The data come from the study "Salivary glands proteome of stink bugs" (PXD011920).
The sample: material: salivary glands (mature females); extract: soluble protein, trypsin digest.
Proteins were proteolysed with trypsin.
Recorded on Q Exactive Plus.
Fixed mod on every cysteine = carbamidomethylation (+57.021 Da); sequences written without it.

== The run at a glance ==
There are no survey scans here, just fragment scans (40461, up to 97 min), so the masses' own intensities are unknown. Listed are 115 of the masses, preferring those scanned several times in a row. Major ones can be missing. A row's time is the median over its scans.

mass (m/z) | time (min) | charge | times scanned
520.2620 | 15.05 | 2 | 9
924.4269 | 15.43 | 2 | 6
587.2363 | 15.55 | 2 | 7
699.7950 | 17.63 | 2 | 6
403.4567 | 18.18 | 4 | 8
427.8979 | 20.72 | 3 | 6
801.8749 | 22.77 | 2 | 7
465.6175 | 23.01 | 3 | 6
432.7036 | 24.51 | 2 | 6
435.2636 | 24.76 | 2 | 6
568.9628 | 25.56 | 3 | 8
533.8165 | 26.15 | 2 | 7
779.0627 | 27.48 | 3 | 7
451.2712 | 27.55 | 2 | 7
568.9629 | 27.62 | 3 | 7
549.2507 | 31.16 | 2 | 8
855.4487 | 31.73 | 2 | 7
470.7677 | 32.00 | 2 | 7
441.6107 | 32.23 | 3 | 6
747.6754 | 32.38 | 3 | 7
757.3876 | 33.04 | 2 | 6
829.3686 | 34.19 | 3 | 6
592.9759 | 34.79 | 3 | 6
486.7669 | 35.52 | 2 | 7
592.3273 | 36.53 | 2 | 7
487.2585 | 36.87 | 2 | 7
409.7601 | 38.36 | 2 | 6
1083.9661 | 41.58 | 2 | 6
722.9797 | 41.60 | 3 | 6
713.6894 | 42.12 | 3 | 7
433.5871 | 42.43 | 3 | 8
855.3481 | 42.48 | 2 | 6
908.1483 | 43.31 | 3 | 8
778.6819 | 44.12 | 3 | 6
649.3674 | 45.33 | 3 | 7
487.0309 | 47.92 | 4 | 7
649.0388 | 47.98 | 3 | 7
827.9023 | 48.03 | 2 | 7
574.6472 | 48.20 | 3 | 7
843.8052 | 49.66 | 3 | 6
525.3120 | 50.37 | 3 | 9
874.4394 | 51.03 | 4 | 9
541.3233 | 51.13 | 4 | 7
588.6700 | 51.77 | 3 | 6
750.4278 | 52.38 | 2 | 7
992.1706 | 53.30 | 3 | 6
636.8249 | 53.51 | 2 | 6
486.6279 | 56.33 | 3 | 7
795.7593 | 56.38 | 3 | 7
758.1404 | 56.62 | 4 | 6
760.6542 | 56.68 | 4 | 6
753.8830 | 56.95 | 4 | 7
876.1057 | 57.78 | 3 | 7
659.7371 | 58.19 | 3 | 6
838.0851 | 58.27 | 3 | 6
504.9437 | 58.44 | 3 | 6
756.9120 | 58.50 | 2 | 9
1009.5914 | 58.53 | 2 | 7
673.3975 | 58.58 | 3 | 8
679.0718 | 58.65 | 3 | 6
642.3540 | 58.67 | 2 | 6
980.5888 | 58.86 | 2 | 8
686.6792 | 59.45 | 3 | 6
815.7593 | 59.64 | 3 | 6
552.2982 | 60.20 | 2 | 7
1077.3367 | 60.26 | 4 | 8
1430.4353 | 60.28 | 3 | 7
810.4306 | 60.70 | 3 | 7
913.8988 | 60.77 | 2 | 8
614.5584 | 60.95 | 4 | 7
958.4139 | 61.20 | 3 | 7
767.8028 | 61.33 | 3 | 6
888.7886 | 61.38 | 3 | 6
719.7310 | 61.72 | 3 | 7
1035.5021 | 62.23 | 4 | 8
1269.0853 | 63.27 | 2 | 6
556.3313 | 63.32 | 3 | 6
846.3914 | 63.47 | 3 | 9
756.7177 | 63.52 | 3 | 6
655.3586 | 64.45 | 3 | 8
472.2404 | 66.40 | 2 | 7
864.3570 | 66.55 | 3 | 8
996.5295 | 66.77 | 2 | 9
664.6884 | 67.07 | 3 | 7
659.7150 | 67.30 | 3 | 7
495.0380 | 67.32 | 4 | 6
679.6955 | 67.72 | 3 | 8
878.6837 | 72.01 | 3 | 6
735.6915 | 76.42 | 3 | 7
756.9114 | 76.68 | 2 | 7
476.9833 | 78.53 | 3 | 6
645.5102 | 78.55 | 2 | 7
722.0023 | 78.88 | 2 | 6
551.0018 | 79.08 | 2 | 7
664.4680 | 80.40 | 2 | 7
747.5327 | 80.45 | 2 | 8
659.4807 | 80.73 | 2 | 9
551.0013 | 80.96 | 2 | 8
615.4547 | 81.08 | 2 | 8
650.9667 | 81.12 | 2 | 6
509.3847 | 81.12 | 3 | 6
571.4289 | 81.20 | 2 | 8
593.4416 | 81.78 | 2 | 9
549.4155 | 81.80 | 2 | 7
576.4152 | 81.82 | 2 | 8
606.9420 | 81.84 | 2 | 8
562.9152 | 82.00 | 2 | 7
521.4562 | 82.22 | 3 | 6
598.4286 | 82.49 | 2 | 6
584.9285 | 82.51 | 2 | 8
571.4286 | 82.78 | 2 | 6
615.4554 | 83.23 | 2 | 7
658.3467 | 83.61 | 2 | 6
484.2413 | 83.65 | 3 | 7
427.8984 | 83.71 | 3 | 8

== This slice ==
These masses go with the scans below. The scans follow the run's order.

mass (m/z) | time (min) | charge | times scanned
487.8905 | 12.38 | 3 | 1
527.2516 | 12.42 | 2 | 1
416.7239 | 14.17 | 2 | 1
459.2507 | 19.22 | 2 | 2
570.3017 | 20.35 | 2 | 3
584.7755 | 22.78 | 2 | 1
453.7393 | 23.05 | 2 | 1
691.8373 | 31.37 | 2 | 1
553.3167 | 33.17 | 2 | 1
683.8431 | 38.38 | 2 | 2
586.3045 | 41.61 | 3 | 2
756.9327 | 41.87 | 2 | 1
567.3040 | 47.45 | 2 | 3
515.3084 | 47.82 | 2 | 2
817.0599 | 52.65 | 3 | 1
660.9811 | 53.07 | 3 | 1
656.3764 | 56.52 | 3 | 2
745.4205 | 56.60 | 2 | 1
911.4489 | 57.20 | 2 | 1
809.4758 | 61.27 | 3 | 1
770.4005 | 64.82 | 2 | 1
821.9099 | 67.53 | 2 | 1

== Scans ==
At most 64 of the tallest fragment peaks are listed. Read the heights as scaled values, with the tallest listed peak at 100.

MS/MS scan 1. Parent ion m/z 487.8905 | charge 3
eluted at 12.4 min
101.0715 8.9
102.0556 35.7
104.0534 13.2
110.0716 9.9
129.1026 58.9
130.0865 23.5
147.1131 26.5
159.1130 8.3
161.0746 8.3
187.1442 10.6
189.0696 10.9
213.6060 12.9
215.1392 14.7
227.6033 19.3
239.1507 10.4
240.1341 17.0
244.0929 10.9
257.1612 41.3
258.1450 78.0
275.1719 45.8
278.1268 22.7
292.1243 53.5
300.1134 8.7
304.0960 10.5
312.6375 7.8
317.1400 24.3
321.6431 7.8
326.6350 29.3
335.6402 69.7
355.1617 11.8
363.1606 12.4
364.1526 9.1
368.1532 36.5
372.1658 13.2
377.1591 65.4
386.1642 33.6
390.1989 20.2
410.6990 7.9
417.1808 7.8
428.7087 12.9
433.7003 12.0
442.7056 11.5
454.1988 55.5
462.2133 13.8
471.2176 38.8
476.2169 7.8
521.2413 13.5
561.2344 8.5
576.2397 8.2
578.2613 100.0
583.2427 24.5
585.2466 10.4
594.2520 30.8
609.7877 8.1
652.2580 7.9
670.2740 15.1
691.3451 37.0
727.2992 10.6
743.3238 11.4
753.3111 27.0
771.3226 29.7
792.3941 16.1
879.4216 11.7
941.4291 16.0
Labelled peaks:
m/z 147.1131: y1 +K
m/z 275.1719: y2 +Q
m/z 390.1989: y3 +D
m/z 521.2413: y4 +M
m/z 578.2613: y5 +G
m/z 691.3451: y6 +L
m/z 792.3941: y7 +T
m/z 879.4216: y8 +S
m/z 317.1400: b2 +CR
m/z 454.1988: b3 +H
m/z 227.6033: b3^2+
m/z 583.2427: b4 +E
m/z 292.1243: b4^2+
m/z 670.2740: b5 +S
m/z 335.6402: b5^2+
m/z 771.3226: b6 +T
m/z 386.1642: b6^2+
m/z 442.7056: b7^2+ +L
m/z 941.4291: b8 +G
m/z 471.2176: b8^2+
m/z 594.2520: b10^2+ +MD
m/z 129.1026: y1-H2O
m/z 130.0865: y1-NH3
m/z 257.1612: y2-H2O
m/z 258.1450: y2-NH3
m/z 561.2344: y5-NH3
m/z 300.1134: b2-NH3
m/z 652.2580: b5-H2O
m/z 326.6350: b5-H2O^2+
m/z 753.3111: b6-H2O
m/z 377.1591: b6-H2O^2+
m/z 433.7003: b7-H2O^2+
m/z 462.2133: b8-H2O^2+
m/z 585.2466: b10-H2O^2+
m/z 743.3238: a6
m/z 161.0746: int. GM-CO
m/z 187.1442: int. TL-CO
m/z 189.0696: int. GM
m/z 215.1392: int. TL
m/z 244.0929: int. DQ
m/z 304.0960: int. GMD
m/z 417.1808: int. LGMD
m/z 101.0715: imm. Q
m/z 102.0556: imm. E
m/z 104.0534: imm. M
m/z 110.0716: imm. H
Ranking:
1. CRHESTLGMDQK (prob. 99%)

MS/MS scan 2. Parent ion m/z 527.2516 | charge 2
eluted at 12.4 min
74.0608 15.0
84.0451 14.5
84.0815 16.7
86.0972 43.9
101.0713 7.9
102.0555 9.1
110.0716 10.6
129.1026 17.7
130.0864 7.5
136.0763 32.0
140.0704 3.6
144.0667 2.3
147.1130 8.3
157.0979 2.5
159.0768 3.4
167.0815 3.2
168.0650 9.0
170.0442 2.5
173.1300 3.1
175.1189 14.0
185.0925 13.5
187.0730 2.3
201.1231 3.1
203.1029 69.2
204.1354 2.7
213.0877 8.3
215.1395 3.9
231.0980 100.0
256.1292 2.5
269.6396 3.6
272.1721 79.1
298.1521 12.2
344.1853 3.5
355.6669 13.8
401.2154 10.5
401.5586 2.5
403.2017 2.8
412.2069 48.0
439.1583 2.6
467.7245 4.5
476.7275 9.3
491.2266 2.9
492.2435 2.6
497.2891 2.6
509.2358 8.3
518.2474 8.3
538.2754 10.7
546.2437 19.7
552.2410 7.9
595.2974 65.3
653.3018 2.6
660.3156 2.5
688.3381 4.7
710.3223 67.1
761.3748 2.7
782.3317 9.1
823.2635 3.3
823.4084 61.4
Labelled peaks:
m/z 175.1189: y1 +R
m/z 272.1721: y2 +P
m/z 401.2154: y3 +E
m/z 538.2754: y4 +H
m/z 269.6396: y4^2+
m/z 595.2974: y5 +G
m/z 298.1521: y5^2+
m/z 710.3223: y6 +D
m/z 355.6669: y6^2+
m/z 823.4084: y7 +I
m/z 412.2069: y7^2+
m/z 476.7275: y8^2+ +E
m/z 231.0980: b2 +TE
m/z 344.1853: b3 +I
m/z 782.3317: b7
m/z 403.2017: y7-H2O^2+
m/z 467.7245: y8-H2O^2+
m/z 213.0877: b2-H2O
m/z 74.0608: a1
m/z 203.1029: a2
m/z 518.2474: parent-H2O^2+
m/z 439.1583: int. DGHE
m/z 84.0451: imm. E-H2O
m/z 86.0972: imm. L/I
m/z 102.0555: imm. E
m/z 110.0716: imm. H
Ranking:
1. TEIDGHEPR (prob. 99%)

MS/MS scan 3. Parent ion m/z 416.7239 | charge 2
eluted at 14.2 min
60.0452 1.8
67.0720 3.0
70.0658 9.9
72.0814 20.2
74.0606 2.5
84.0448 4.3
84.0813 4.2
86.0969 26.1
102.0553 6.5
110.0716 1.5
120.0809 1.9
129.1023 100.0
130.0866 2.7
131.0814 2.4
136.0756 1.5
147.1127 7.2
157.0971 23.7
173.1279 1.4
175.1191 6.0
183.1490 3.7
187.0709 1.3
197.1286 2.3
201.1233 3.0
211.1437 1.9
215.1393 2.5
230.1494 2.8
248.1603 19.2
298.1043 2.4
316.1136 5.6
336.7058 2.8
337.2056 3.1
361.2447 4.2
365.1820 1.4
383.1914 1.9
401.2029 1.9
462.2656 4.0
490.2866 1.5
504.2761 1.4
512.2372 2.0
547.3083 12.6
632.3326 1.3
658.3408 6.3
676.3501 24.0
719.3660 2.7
Labelled peaks:
m/z 147.1127: y1 +K
m/z 248.1603: y2 +T
m/z 361.2447: y3 +I
m/z 490.2866: y4 +E
m/z 547.3083: y5 +G
m/z 676.3501: y6 +E
m/z 157.0971: b2 +GV
m/z 130.0866: y1-NH3
m/z 230.1494: y2-H2O
m/z 658.3408: y6-H2O
m/z 129.1023: a2
m/z 187.0709: int. EG
m/z 197.1286: int. IT-H2O
m/z 215.1393: int. IT
m/z 298.1043: int. EGE-H2O
m/z 316.1136: int. EGE
m/z 401.2029: int. GEIT
m/z 72.0814: imm. V
m/z 74.0606: imm. T
m/z 84.0448: imm. E-H2O
m/z 84.0813: imm. K-NH3
m/z 86.0969: imm. L/I
m/z 102.0553: imm. E
Ranking:
1. GVEGEITK (prob. 99%)

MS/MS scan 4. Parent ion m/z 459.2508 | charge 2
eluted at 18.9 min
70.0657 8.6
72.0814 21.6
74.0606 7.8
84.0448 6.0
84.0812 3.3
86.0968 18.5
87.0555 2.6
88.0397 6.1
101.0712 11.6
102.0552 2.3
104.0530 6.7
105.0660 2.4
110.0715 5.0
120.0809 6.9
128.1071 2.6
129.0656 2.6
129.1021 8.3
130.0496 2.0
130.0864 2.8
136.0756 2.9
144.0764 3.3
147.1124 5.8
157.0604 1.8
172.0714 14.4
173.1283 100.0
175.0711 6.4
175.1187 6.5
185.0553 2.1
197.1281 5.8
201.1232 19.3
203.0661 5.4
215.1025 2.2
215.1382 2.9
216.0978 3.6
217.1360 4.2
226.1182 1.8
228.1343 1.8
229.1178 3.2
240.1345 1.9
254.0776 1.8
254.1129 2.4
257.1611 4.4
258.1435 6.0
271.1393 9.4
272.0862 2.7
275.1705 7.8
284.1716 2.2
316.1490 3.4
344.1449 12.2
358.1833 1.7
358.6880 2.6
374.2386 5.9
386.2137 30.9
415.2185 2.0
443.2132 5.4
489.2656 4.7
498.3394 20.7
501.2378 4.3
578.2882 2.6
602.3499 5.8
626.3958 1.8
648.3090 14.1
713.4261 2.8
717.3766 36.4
Labelled peaks: no assignments
Ranking: not identified

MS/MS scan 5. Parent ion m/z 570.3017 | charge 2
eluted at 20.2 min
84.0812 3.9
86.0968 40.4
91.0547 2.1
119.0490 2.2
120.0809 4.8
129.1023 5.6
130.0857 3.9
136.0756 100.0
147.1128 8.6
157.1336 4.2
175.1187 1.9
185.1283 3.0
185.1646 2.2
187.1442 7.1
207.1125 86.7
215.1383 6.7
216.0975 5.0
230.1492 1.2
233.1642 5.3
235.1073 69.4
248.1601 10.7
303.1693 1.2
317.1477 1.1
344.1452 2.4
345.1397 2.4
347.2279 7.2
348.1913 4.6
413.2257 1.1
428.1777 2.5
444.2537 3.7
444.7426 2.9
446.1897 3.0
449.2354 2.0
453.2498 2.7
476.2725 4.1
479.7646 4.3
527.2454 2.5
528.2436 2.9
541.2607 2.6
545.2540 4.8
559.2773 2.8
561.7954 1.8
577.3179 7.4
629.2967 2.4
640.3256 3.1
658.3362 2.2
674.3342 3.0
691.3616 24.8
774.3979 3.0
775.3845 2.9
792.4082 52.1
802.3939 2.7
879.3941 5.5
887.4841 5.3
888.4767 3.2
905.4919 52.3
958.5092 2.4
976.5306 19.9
Labelled peaks:
m/z 147.1128: y1 +K
m/z 248.1601: y2 +T
m/z 347.2279: y3 +V
m/z 476.2725: y4 +E
m/z 577.3179: y5 +T
m/z 691.3616: y6 +N
m/z 792.4082: y7 +T
m/z 905.4919: y8 +L
m/z 453.2498: y8^2+
m/z 976.5306: y9 +A
m/z 235.1073: b2 +YA
m/z 348.1913: b3 +L
m/z 449.2354: b4 +T
m/z 129.1023: y1-H2O
m/z 130.0857: y1-NH3
m/z 230.1492: y2-H2O
m/z 674.3342: y6-NH3
m/z 774.3979: y7-H2O
m/z 775.3845: y7-NH3
m/z 887.4841: y8-H2O
m/z 479.7646: y9-H2O^2+
m/z 207.1125: a2
m/z 157.1336: int. AL-CO
m/z 185.1283: int. AL
m/z 187.1442: int. LT-CO
m/z 215.1383: int. LT
m/z 216.0975: int. TN
m/z 317.1477: int. TNT
m/z 345.1397: int. NTE
m/z 446.1897: int. TNTE
m/z 84.0812: imm. K-NH3
m/z 86.0968: imm. L/I
m/z 136.0756: imm. Y
Ranking:
1. YALTNTEVTK (prob. 99%)

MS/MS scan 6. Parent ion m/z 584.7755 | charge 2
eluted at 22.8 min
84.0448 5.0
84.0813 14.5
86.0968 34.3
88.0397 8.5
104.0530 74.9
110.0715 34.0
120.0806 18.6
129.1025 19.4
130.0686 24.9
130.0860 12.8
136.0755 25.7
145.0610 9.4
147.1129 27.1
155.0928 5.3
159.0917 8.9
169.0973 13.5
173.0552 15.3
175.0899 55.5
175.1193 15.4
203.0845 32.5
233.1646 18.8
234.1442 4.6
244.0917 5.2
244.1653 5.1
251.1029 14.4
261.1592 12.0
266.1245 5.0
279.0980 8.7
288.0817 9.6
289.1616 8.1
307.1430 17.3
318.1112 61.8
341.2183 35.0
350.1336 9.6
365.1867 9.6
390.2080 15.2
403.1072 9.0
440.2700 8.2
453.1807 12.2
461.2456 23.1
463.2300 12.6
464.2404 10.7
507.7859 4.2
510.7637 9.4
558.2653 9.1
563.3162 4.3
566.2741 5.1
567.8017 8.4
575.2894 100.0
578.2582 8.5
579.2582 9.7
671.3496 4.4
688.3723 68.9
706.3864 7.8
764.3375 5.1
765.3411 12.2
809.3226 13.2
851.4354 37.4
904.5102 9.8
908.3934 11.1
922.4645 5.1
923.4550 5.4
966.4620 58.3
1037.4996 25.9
Labelled peaks:
m/z 175.1193: y1 +R
m/z 289.1616: y2 +N
m/z 390.2080: y3 +T
m/z 461.2456: y4 +A
m/z 575.2894: y5 +N
m/z 688.3723: y6 +L
m/z 851.4354: y7 +Y
m/z 966.4620: y8 +D
m/z 1037.4996: y9 +A
m/z 203.0845: b2 +MA
m/z 318.1112: b3 +D
m/z 558.2653: y5-NH3
m/z 671.3496: y6-NH3
m/z 175.0899: a2
m/z 251.1029: int. DY-CO
m/z 279.0980: int. DY
m/z 350.1336: int. ADY
m/z 86.0968: imm. L/I
m/z 88.0397: imm. D
m/z 104.0530: imm. M
m/z 136.0755: imm. Y
Ranking:
1. MADYLNATNR (prob. 99%)

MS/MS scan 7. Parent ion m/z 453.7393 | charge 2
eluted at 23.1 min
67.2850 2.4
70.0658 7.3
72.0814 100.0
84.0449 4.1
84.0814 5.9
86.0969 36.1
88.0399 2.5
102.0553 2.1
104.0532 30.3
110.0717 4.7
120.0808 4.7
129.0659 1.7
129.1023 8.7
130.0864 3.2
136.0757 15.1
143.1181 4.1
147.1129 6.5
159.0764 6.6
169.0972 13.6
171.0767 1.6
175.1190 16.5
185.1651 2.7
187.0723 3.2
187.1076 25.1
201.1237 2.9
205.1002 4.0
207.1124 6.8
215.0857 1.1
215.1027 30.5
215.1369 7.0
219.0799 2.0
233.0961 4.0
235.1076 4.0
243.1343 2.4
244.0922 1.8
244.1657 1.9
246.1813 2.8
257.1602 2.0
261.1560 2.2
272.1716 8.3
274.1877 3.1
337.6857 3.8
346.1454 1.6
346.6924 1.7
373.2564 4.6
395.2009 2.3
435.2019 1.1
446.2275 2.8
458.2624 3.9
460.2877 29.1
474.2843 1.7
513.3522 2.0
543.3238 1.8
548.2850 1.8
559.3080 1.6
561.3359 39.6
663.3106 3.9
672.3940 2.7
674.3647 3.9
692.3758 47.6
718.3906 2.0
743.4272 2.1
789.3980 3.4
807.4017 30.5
Labelled peaks:
m/z 175.1190: y1 +R
m/z 274.1877: y2 +V
m/z 373.2564: y3 +V
m/z 460.2877: y4 +S
m/z 561.3359: y5 +T
m/z 692.3758: y6 +M
m/z 346.6924: y6^2+
m/z 807.4017: y7 +D
m/z 215.1027: b2 +VD
m/z 346.1454: b3 +M
m/z 257.1602: y2-NH3
m/z 543.3238: y5-H2O
m/z 674.3647: y6-H2O
m/z 337.6857: y6-H2O^2+
m/z 789.3980: y7-H2O
m/z 395.2009: y7-H2O^2+
m/z 187.1076: a2
m/z 205.1002: int. MT-CO
m/z 215.0857: int. MT-H2O
m/z 233.0961: int. MT
m/z 72.0814: imm. V
m/z 88.0399: imm. D
m/z 104.0532: imm. M
Ranking:
1. VDMTSVVR (prob. 99%)

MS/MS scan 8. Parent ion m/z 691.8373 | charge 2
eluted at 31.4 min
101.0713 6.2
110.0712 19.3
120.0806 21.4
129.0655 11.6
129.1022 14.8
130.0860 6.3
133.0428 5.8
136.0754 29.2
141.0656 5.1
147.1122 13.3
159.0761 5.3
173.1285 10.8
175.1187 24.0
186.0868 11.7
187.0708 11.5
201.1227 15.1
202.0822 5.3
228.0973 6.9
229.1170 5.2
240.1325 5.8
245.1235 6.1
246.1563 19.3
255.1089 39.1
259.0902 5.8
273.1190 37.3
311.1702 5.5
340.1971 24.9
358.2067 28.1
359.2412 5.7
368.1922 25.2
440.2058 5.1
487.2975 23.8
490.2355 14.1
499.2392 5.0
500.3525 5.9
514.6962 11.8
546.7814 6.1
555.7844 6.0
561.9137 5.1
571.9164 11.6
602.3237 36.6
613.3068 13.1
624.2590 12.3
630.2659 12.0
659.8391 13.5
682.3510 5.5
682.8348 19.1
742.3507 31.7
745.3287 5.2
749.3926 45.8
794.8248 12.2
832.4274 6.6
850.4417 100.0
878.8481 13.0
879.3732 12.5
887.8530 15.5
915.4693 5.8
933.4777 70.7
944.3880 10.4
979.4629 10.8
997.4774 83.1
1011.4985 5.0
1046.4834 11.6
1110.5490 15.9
Labelled peaks:
m/z 175.1187: y1 +R
m/z 246.1563: y2 +A
m/z 359.2412: y3 +L
m/z 487.2975: y4 +Q
m/z 602.3237: y5 +D
m/z 749.3926: y6 +F
m/z 850.4417: y7 +T
m/z 997.4774: y8 +M(ox)
m/z 499.2392: y8^2+
m/z 1110.5490: y9 +I
m/z 555.7844: y9^2+
m/z 129.0655: b2 +AG
m/z 186.0868: b3 +G
m/z 273.1190: b4 +S
m/z 832.4274: y7-H2O
m/z 933.4777: y8-CH4SO
m/z 979.4629: y8-H2O
m/z 490.2355: y8-H2O^2+
m/z 546.7814: y9-H2O^2+
m/z 255.1089: b4-H2O
m/z 368.1922: b5-H2O
m/z 101.0713: a2
m/z 245.1235: a4
m/z 659.8391: parent-CH4SO^2+
m/z 682.8348: parent-H2O^2+
m/z 173.1285: int. SI-CO
m/z 201.1227: int. SI
m/z 202.0822: int. GGS
m/z 120.0806: imm. F
Ranking:
1. AGGSIM(ox)TFDQLAR (prob. 99%)

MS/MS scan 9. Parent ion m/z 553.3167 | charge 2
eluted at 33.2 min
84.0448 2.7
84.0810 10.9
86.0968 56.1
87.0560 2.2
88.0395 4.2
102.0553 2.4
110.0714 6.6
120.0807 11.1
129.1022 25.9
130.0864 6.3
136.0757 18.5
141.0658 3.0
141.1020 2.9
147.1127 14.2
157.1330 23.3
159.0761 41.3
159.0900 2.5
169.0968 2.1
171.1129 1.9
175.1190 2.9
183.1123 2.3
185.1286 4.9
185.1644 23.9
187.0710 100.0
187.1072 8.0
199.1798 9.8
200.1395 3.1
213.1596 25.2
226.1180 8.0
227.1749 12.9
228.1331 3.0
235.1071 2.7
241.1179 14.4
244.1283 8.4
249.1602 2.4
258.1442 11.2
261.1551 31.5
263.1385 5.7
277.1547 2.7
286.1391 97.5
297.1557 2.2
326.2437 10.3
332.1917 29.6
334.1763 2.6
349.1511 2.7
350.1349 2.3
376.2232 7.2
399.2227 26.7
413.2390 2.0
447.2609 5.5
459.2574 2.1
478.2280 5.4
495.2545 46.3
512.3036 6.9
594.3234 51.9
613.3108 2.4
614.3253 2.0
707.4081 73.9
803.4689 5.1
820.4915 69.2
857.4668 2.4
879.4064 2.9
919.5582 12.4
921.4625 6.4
Labelled peaks:
m/z 147.1127: y1 +K
m/z 261.1551: y2 +N
m/z 332.1917: y3 +A
m/z 495.2545: y4 +Y
m/z 594.3234: y5 +V
m/z 707.4081: y6 +L
m/z 820.4915: y7 +L
m/z 919.5582: y8 +V
m/z 187.0710: b2 +DA
m/z 286.1391: b3 +V
m/z 399.2227: b4 +L
m/z 512.3036: b5 +L
m/z 129.1022: y1-H2O
m/z 130.0864: y1-NH3
m/z 244.1283: y2-NH3
m/z 478.2280: y4-NH3
m/z 803.4689: y7-NH3
m/z 88.0395: a1
m/z 159.0761: a2
m/z 258.1442: a3
m/z 171.1129: int. AV
m/z 185.1644: int. VL-CO
m/z 199.1798: int. LL-CO
m/z 213.1596: int. VL
m/z 227.1749: int. LL
m/z 235.1071: int. YA
m/z 263.1385: int. VY
m/z 326.2437: int. VLL
m/z 334.1763: int. VYA
m/z 349.1511: int. YAN
m/z 376.2232: int. LVY
m/z 447.2609: int. LVYA
m/z 84.0810: imm. K-NH3
m/z 86.0968: imm. L/I
m/z 87.0560: imm. N
m/z 136.0757: imm. Y
Ranking:
1. DAVLLVYANK (prob. 99%)

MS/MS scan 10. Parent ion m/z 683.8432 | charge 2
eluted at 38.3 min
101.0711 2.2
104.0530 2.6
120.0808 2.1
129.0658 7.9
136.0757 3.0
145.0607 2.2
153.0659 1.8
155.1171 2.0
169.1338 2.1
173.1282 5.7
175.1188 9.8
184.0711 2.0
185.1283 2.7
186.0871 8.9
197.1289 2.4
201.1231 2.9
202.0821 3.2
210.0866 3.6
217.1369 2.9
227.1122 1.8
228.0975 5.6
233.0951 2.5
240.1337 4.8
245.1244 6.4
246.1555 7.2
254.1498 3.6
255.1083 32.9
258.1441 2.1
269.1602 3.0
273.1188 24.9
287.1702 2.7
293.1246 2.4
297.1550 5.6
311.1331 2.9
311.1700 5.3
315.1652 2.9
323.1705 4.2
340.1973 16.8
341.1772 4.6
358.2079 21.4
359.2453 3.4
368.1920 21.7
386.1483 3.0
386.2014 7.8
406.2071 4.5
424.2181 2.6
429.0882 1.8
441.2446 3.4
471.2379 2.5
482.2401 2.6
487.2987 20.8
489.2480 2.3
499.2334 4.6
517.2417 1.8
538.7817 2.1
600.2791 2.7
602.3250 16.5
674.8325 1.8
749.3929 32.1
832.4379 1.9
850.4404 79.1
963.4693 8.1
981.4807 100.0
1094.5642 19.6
Against scan 8, this peptide measures about 15.99 Da lighter. The peaks in common include that scan's b3, b4, y1, y2, y4, y5, y6 and y7. Shifted by that mass: that scan's y8 to 981.4807, y9 to 1094.5642.
Labelled peaks:
m/z 175.1188: y1 +R
m/z 246.1555: y2 +A
m/z 487.2987: y4 +QL
m/z 602.3250: y5 +D
m/z 749.3929: y6 +F
m/z 850.4404: y7 +T
m/z 981.4807: y8 +M
m/z 1094.5642: y9 +I
m/z 129.0658: b2 +AG
m/z 186.0871: b3 +G
m/z 273.1188: b4 +S
m/z 386.2014: b5 +I
m/z 517.2417: b6 +M
m/z 832.4379: y7-H2O
m/z 963.4693: y8-H2O
m/z 482.2401: y8-H2O^2+
m/z 538.7817: y9-H2O^2+
m/z 255.1083: b4-H2O
m/z 368.1920: b5-H2O
m/z 499.2334: b6-H2O
m/z 600.2791: b7-H2O
m/z 101.0711: a2
m/z 245.1244: a4
m/z 358.2079: a5
m/z 489.2480: a6
m/z 674.8325: parent-H2O^2+
m/z 145.0607: int. GS
m/z 173.1282: int. SI-CO
m/z 184.0711: int. GGS-H2O
m/z 185.1283: int. LA
m/z 201.1231: int. SI
m/z 202.0821: int. GGS
m/z 233.0951: int. MT
m/z 240.1337: int. GSI-H2O
m/z 258.1441: int. GSI
m/z 315.1652: int. GGSI
m/z 104.0530: imm. M
m/z 120.0808: imm. F
Ranking:
1. AGGSIMTFDQLAR (prob. 99%)

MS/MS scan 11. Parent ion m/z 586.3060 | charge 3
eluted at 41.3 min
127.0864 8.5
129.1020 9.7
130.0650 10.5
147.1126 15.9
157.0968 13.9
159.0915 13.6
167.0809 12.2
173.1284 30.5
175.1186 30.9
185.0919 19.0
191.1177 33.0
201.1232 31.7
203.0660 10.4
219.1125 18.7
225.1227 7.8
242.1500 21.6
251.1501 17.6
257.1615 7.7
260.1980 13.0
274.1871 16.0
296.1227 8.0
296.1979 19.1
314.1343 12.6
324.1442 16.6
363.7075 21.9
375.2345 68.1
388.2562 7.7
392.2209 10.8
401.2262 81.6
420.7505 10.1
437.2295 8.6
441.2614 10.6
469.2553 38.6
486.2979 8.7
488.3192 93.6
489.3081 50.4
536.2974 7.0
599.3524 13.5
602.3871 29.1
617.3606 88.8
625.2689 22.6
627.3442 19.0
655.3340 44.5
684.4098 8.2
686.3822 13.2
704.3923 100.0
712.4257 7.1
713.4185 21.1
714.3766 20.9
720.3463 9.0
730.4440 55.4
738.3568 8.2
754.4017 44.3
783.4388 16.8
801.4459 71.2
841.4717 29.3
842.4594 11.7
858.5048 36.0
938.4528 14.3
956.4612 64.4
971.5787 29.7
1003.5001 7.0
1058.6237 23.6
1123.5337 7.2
Labelled peaks:
m/z 175.1186: y1 +R
m/z 274.1871: y2 +V
m/z 375.2345: y3 +T
m/z 488.3192: y4 +I
m/z 617.3606: y5 +E
m/z 704.3923: y6 +S
m/z 801.4459: y7 +P
m/z 401.2262: y7^2+
m/z 1003.5001: y9 +SD
m/z 219.1125: b2 +AF
m/z 469.2553: b4 +IH
m/z 655.3340: b5 +W
m/z 754.4017: b6 +V
m/z 956.4612: b8 +SD
m/z 257.1615: y2-NH3
m/z 599.3524: y5-H2O
m/z 686.3822: y6-H2O
m/z 783.4388: y7-H2O
m/z 392.2209: y7-H2O^2+
m/z 938.4528: b8-H2O
m/z 191.1177: a2
m/z 441.2614: a4
m/z 157.0968: int. PS-CO
m/z 167.0809: int. PS-H2O
m/z 173.1284: int. TV-CO
m/z 185.0919: int. PS
m/z 201.1232: int. TV
m/z 203.0660: int. SD
m/z 251.1501: int. IH
m/z 296.1227: int. PSE-H2O
m/z 314.1343: int. PSE
m/z 324.1442: int. HW
m/z 437.2295: int. IHW
m/z 536.2974: int. IHWV
m/z 159.0915: imm. W
Ranking:
1. AFIHWVSDPSEITVR (prob. 99%)

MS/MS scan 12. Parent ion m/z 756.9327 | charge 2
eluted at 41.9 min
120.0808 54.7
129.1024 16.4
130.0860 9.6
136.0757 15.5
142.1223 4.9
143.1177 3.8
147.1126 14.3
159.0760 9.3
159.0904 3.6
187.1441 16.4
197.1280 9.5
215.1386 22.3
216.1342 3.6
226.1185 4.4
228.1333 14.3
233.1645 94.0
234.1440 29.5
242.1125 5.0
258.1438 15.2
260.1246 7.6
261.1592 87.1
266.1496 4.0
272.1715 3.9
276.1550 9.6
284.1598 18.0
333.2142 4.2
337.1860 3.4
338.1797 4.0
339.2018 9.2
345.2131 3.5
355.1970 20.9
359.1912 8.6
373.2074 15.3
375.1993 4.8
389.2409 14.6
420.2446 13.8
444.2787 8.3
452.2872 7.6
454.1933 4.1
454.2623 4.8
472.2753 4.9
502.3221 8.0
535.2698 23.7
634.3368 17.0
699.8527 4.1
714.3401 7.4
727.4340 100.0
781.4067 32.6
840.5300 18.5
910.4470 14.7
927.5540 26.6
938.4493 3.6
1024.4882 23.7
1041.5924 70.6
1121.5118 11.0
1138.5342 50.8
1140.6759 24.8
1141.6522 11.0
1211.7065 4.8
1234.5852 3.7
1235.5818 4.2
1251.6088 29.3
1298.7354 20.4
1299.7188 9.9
Labelled peaks:
m/z 147.1126: y1 +K
m/z 276.1550: y2 +E
m/z 389.2409: y3 +L
m/z 502.3221: y4 +L
m/z 727.4340: y6 +PQ
m/z 927.5540: y8 +SL
m/z 1041.5924: y9 +N
m/z 1211.7065: y11 +AV
m/z 1298.7354: y12 +S
m/z 215.1386: b2 +LT
m/z 373.2074: b4 +SA
m/z 472.2753: b5 +V
m/z 129.1024: y1-H2O
m/z 130.0860: y1-NH3
m/z 258.1438: y2-H2O
m/z 197.1280: b2-H2O
m/z 284.1598: b3-H2O
m/z 355.1970: b4-H2O
m/z 454.2623: b5-H2O
m/z 187.1441: a2
m/z 345.2131: a4
m/z 444.2787: a5
m/z 242.1125: int. TSA-H2O
m/z 260.1246: int. TSA
m/z 339.2018: int. LPQ
m/z 359.1912: int. TSAV
m/z 452.2872: int. LPQL
Ranking:
1. LTSAVNSLPQLLEK (prob. 99%)

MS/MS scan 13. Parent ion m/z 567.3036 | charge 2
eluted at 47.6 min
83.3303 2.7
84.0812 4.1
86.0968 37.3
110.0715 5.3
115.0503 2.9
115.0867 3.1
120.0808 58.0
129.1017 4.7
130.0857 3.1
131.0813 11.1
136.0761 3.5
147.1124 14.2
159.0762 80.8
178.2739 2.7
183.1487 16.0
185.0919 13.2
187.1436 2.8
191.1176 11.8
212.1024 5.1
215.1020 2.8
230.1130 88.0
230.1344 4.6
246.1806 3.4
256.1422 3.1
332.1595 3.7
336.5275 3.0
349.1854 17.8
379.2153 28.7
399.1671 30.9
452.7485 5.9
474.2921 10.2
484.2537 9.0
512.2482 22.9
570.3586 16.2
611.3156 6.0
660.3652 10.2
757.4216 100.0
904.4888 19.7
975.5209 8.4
Labelled peaks:
m/z 147.1124: y1 +K
m/z 246.1806: y2 +V
m/z 474.2921: y4 +DL
m/z 660.3652: y5 +W
m/z 757.4216: y6 +P
m/z 379.2153: y6^2+
m/z 904.4888: y7 +F
m/z 452.7485: y7^2+
m/z 975.5209: y8 +A
m/z 159.0762: b2 +TG
m/z 230.1130: b3 +A
m/z 129.1017: y1-H2O
m/z 130.0857: y1-NH3
m/z 212.1024: b3-H2O
m/z 131.0813: a2
m/z 399.1671: int. PWD
m/z 512.2482: int. PWDL
m/z 611.3156: int. PWDLV
m/z 84.0812: imm. K-NH3
m/z 86.0968: imm. L/I
m/z 120.0808: imm. F
Ranking:
1. TGAFPWDLVK (prob. 50%)
2. TGAFPWDIVK (prob. 50%)

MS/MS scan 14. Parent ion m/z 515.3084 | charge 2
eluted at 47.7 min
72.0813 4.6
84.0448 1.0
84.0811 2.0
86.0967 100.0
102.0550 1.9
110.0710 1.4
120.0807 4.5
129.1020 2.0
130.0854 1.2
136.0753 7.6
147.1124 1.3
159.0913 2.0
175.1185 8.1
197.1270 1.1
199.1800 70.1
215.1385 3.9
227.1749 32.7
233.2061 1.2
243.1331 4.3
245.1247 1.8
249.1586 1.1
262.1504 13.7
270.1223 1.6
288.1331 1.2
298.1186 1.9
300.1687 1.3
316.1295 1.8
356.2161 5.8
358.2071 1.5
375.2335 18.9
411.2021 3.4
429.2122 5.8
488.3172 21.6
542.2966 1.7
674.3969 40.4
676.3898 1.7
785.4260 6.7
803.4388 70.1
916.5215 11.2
Labelled peaks:
m/z 175.1185: y1 +R
m/z 262.1504: y2 +S
m/z 375.2335: y3 +I
m/z 488.3172: y4 +L
m/z 674.3969: y5 +W
m/z 803.4388: y6 +E
m/z 916.5215: y7 +L
m/z 227.1749: b2 +LL
m/z 356.2161: b3 +E
m/z 542.2966: b4 +W
m/z 245.1247: y2-NH3
m/z 358.2071: y3-NH3
m/z 785.4260: y6-H2O
m/z 199.1800: a2
m/z 215.1385: int. LE-CO
m/z 243.1331: int. LE
m/z 288.1331: int. EW-CO
m/z 298.1186: int. EW-H2O
m/z 300.1687: int. WL
m/z 316.1295: int. EW
m/z 411.2021: int. LEW-H2O
m/z 429.2122: int. LEW
m/z 84.0448: imm. E-H2O
m/z 86.0967: imm. L/I
m/z 102.0550: imm. E
m/z 159.0913: imm. W
Ranking:
1. LLEWLISR (prob. 99%)

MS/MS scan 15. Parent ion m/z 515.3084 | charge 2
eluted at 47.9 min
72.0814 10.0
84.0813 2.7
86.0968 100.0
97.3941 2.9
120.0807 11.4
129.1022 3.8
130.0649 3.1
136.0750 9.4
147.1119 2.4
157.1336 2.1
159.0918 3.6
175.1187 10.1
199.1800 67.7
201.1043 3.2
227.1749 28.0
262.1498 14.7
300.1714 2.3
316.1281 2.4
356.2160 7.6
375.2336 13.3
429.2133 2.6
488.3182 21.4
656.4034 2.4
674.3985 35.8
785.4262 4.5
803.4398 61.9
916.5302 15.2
The same precursor as scan 14 and at about the same time. Recurring here: that scan's b3, y1, y2, y3, y4, y5, y6 and y7.
Labelled peaks:
m/z 175.1187: y1 +R
m/z 262.1498: y2 +S
m/z 375.2336: y3 +I
m/z 488.3182: y4 +L
m/z 674.3985: y5 +W
m/z 803.4398: y6 +E
m/z 916.5302: y7 +L
m/z 227.1749: b2 +LL
m/z 356.2160: b3 +E
m/z 785.4262: y6-H2O
m/z 199.1800: a2
m/z 300.1714: int. WL
m/z 316.1281: int. EW
m/z 429.2133: int. LEW
m/z 86.0968: imm. L/I
m/z 159.0918: imm. W
Ranking:
1. LLEWLISR (prob. 99%)

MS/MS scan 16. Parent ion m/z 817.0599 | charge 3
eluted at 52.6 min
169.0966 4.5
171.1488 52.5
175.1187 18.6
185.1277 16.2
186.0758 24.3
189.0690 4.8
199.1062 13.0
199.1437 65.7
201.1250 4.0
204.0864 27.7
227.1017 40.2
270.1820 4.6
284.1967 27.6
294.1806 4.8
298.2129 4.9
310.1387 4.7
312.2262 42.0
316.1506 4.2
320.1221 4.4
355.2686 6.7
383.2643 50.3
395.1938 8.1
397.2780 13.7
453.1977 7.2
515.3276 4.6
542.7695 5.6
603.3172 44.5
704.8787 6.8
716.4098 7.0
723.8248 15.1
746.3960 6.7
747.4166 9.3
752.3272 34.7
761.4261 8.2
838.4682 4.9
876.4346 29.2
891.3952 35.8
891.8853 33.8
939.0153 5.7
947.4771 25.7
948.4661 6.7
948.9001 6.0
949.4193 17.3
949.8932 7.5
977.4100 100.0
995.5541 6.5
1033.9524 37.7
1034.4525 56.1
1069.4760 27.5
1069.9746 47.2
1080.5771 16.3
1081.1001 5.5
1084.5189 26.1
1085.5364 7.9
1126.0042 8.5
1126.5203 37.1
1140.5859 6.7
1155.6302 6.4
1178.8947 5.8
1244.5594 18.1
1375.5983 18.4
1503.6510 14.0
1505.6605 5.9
Labelled peaks:
m/z 175.1187: y1 +R
m/z 603.3172: y6
m/z 716.4098: y7 +I
m/z 876.4346: y8 +C
m/z 947.4771: y9 +A
m/z 1084.5189: y10 +H
m/z 542.7695: y10^2+
m/z 1244.5594: y11 +C
m/z 1375.5983: y12 +M
m/z 723.8248: y13^2+ +A
m/z 1503.6510: y14 +G
m/z 752.3272: y14^2+
m/z 891.3952: y16^2+ +FM
m/z 948.9001: y17^2+ +D
m/z 977.4100: y18^2+ +G
m/z 1033.9524: y19^2+ +L
m/z 1069.4760: y20^2+ +A
m/z 1126.0042: y21^2+ +I
m/z 199.1437: b2 +VV
m/z 312.2262: b3 +I
m/z 383.2643: b4 +A
m/z 171.1488: a2
m/z 355.2686: a4
m/z 185.1277: int. IA
m/z 189.0690: int. MG
m/z 284.1967: int. VIA
m/z 298.2129: int. IAL
m/z 320.1221: int. GDF
m/z 397.2780: int. VIAL
m/z 1034.4525: y19^2+ iso1
m/z 1069.9746: y20^2+ iso1
Ranking:
1. VVIALGDFMGAMCHACIGGTNVR (prob. 99%)

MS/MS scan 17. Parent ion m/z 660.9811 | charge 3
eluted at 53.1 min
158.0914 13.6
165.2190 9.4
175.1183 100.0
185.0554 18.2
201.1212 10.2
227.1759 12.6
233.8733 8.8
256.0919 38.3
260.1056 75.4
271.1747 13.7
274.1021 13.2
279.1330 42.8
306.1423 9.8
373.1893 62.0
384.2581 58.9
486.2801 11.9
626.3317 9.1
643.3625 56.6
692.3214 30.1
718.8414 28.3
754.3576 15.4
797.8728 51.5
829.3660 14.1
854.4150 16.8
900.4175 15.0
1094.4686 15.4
Labelled peaks:
m/z 175.1183: y1 +R
m/z 900.4175: y8
m/z 718.8414: y12^2+
m/z 754.3576: y13^2+ +A
m/z 797.8728: y14^2+ +S
m/z 854.4150: y15^2+ +I
m/z 274.1021: b3 +DSA
m/z 692.3214: b7
m/z 158.0914: y1-NH3
m/z 185.0554: b2-H2O
m/z 256.0919: b3-H2O
m/z 201.1212: int. IS
m/z 306.1423: int. SAF
Ranking:
1. DSAISAFLEFAHGTSE(me)ER (prob. 20%)
2. DSAISAFLEFAHGTSEE(me)R (prob. 20%)

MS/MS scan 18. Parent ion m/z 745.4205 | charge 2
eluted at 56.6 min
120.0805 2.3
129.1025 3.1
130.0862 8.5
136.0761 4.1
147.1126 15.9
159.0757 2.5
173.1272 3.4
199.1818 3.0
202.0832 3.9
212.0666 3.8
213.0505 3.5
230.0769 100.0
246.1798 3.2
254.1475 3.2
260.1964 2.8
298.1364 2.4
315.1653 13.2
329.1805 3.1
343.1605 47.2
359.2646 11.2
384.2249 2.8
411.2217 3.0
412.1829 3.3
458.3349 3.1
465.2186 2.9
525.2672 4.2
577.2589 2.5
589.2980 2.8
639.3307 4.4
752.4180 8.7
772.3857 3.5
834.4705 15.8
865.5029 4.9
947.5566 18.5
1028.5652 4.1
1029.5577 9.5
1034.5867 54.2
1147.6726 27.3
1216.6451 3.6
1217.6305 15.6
Labelled peaks:
m/z 147.1126: y1 +K
m/z 246.1798: y2 +V
m/z 359.2646: y3 +L
m/z 458.3349: y4 +V
m/z 834.4705: y7 +DNF
m/z 947.5566: y8 +L
m/z 1034.5867: y9 +S
m/z 1147.6726: y10 +L
m/z 230.0769: b2 +DN
m/z 343.1605: b3 +L
m/z 129.1025: y1-H2O
m/z 130.0862: y1-NH3
m/z 212.0666: b2-H2O
m/z 213.0505: b2-NH3
m/z 525.2672: b5-H2O
m/z 639.3307: b6-NH3
m/z 202.0832: a2
m/z 315.1653: a3
m/z 120.0805: imm. F
Ranking:
1. DNLLSLDNFVLVK (prob. 99%)

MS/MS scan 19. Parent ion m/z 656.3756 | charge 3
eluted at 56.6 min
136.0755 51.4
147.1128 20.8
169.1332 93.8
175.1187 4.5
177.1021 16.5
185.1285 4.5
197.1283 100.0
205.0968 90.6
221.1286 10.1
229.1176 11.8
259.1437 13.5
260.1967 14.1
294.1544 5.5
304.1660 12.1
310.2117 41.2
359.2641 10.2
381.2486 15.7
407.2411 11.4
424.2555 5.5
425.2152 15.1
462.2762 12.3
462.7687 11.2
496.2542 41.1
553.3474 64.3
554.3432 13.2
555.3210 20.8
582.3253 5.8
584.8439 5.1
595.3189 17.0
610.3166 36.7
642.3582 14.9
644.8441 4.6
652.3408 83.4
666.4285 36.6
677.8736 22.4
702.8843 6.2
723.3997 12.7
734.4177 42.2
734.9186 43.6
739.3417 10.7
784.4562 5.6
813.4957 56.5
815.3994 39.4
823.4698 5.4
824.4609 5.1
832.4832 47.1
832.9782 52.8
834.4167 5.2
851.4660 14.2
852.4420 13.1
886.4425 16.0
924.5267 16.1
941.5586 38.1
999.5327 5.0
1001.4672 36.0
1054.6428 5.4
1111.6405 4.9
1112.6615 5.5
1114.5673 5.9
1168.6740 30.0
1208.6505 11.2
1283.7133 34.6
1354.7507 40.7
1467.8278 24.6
Labelled peaks:
m/z 147.1128: y1 +K
m/z 260.1967: y2 +I
m/z 359.2641: y3 +V
m/z 553.3474: y5 +GH
m/z 666.4285: y6 +I
m/z 813.4957: y7 +F
m/z 941.5586: y8 +Q
m/z 1054.6428: y9 +I
m/z 1168.6740: y11 +GG
m/z 584.8439: y11^2+
m/z 1283.7133: y12 +D
m/z 642.3582: y12^2+
m/z 1354.7507: y13 +A
m/z 677.8736: y13^2+
m/z 1467.8278: y14 +I
m/z 734.4177: y14^2+
m/z 832.4832: y16^2+ +PV
m/z 555.3210: y16^3+
m/z 205.0968: b2 +FG
m/z 304.1660: b3 +V
m/z 924.5267: y8-NH3
m/z 462.7687: y8-NH3^2+
m/z 823.4698: y16-H2O^2+
m/z 177.1021: a2
m/z 169.1332: int. VP-CO
m/z 185.1285: int. IA
m/z 197.1283: int. VP
m/z 294.1544: int. GHV
m/z 310.2117: int. PVI
m/z 381.2486: int. PVIA
m/z 407.2411: int. IGHV
m/z 734.9186: y14^2+ iso1
m/z 832.9782: y16^2+ iso1
Ranking:
1. FGVPVIADGGIQFIGHVIK (prob. 99%)

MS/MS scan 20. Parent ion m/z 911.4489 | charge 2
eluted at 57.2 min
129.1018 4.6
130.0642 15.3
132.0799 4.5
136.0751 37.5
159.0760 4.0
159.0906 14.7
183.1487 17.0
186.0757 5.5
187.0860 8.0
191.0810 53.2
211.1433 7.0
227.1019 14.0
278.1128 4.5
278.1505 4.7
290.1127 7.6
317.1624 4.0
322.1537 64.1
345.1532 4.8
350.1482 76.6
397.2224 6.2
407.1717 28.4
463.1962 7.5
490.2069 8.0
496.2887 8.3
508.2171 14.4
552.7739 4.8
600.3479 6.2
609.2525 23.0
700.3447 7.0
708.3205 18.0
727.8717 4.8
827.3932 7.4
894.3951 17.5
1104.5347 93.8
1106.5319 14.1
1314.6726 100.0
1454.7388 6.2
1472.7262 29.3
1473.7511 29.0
Labelled peaks:
m/z 278.1505: y2 +MK
m/z 609.2525: y5 +SED
m/z 708.3205: y6 +V
m/z 894.3951: y7 +W
m/z 1104.5347: y9 +PL
m/z 552.7739: y9^2+
m/z 1314.6726: y11 +PI
m/z 350.1482: b2 +YW
m/z 407.1717: b3 +G
m/z 508.2171: b4 +T
m/z 129.1018: y1-H2O
m/z 1454.7388: y13-H2O
m/z 727.8717: y13-H2O^2+
m/z 490.2069: b4-H2O
m/z 700.3447: b6-H2O
m/z 322.1537: a2
m/z 159.0760: int. GT
m/z 183.1487: int. PI-CO
m/z 211.1433: int. PI
m/z 345.1532: int. WGT
m/z 397.2224: int. PLW
m/z 496.2887: int. PLWV
m/z 136.0751: imm. Y
m/z 159.0906: imm. W
Ranking:
1. YWGTPIPLWVSEDMK (prob. 99%)

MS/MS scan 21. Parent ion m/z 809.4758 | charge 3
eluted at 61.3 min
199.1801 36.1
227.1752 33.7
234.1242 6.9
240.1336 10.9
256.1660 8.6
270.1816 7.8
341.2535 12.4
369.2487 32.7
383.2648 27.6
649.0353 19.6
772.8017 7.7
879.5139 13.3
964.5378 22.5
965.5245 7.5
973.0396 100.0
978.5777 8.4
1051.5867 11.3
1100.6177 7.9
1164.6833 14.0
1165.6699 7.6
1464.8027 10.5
Labelled peaks:
m/z 879.5139: y7
m/z 978.5777: y8 +V
m/z 1164.6833: y10 +SV
m/z 1464.8027: y12 +NW
m/z 973.0396: y17^2+
m/z 1100.6177: y20^2+ +VGV
m/z 227.1752: b2 +II
m/z 383.2648: b4 +VG
m/z 199.1801: a2
m/z 240.1336: int. PAA
m/z 256.1660: int. VGV
m/z 270.1816: int. IVG
m/z 369.2487: int. IVGV
Ranking:
1. IIVGVPAALQNWSVVHIVNQLR (prob. 90%)

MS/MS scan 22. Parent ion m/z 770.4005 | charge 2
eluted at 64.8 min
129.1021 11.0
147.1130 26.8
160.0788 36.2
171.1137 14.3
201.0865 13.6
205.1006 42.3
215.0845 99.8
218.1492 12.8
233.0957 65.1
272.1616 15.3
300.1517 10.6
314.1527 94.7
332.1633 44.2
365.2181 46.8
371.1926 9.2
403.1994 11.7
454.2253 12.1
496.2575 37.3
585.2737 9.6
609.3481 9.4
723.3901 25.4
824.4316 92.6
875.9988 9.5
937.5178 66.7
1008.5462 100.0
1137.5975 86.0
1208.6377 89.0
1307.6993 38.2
Labelled peaks:
m/z 147.1130: y1 +K
m/z 218.1492: y2 +A
m/z 365.2181: y3 +F
m/z 496.2575: y4 +M
m/z 609.3481: y5 +L
m/z 723.3901: y6 +N
m/z 824.4316: y7 +T
m/z 937.5178: y8 +L
m/z 1008.5462: y9 +A
m/z 1137.5975: y10 +E
m/z 1208.6377: y11 +A
m/z 1307.6993: y12 +V
m/z 233.0957: b2 +MT
m/z 332.1633: b3 +V
m/z 403.1994: b4 +A
m/z 129.1021: y1-H2O
m/z 215.0845: b2-H2O
m/z 314.1527: b3-H2O
m/z 585.2737: b6-H2O
m/z 205.1006: a2
m/z 171.1137: int. VA
m/z 201.0865: int. AE
m/z 272.1616: int. TVA
m/z 371.1926: int. VAEA
Ranking:
1. MTVAEALTNLMFAK (prob. 99%)

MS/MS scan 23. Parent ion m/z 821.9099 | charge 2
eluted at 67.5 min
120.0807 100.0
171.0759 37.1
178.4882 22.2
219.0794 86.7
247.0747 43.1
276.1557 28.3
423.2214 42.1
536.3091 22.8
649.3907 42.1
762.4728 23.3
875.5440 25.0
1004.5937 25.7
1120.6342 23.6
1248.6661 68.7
Labelled peaks:
m/z 276.1557: y2 +EK
m/z 423.2214: y3 +F
m/z 536.3091: y4 +L
m/z 649.3907: y5 +L
m/z 762.4728: y6 +I
m/z 875.5440: y7 +L
m/z 1004.5937: y8 +E
m/z 1248.6661: y10 +ED
m/z 247.0747: b2 +DM
m/z 219.0794: a2
m/z 120.0807: imm. F
Ranking:
1. DMFEDELILLFEK at M+1 (prob. 99%)

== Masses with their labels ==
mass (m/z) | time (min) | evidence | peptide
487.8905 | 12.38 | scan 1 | CRHESTLGMDQK
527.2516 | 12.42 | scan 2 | TEIDGHEPR
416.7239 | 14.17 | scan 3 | GVEGEITK
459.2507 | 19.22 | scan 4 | unassigned
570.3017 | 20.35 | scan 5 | YALTNTEVTK
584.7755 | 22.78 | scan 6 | MADYLNATNR
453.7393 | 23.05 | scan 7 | VDMTSVVR
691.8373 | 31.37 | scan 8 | AGGSIM(ox)TFDQLAR
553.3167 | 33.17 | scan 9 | DAVLLVYANK
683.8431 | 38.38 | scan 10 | AGGSIMTFDQLAR
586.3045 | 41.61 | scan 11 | AFIHWVSDPSEITVR
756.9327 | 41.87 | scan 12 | LTSAVNSLPQLLEK
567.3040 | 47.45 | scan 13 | TGAFPWDLVK (I or L uncertain)
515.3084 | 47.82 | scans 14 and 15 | LLEWLISR
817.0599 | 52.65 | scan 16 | VVIALGDFMGAMCHACIGGTNVR
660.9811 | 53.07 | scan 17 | DSAISAFLEFAHGTSE(me)ER (only a guess)
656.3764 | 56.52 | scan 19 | FGVPVIADGGIQFIGHVIK
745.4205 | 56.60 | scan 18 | DNLLSLDNFVLVK
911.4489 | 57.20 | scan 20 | YWGTPIPLWVSEDMK
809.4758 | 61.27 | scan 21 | IIVGVPAALQNWSVVHIVNQLR
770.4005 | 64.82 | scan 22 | MTVAEALTNLMFAK
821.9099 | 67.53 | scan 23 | DMFEDELILLFEK at M+1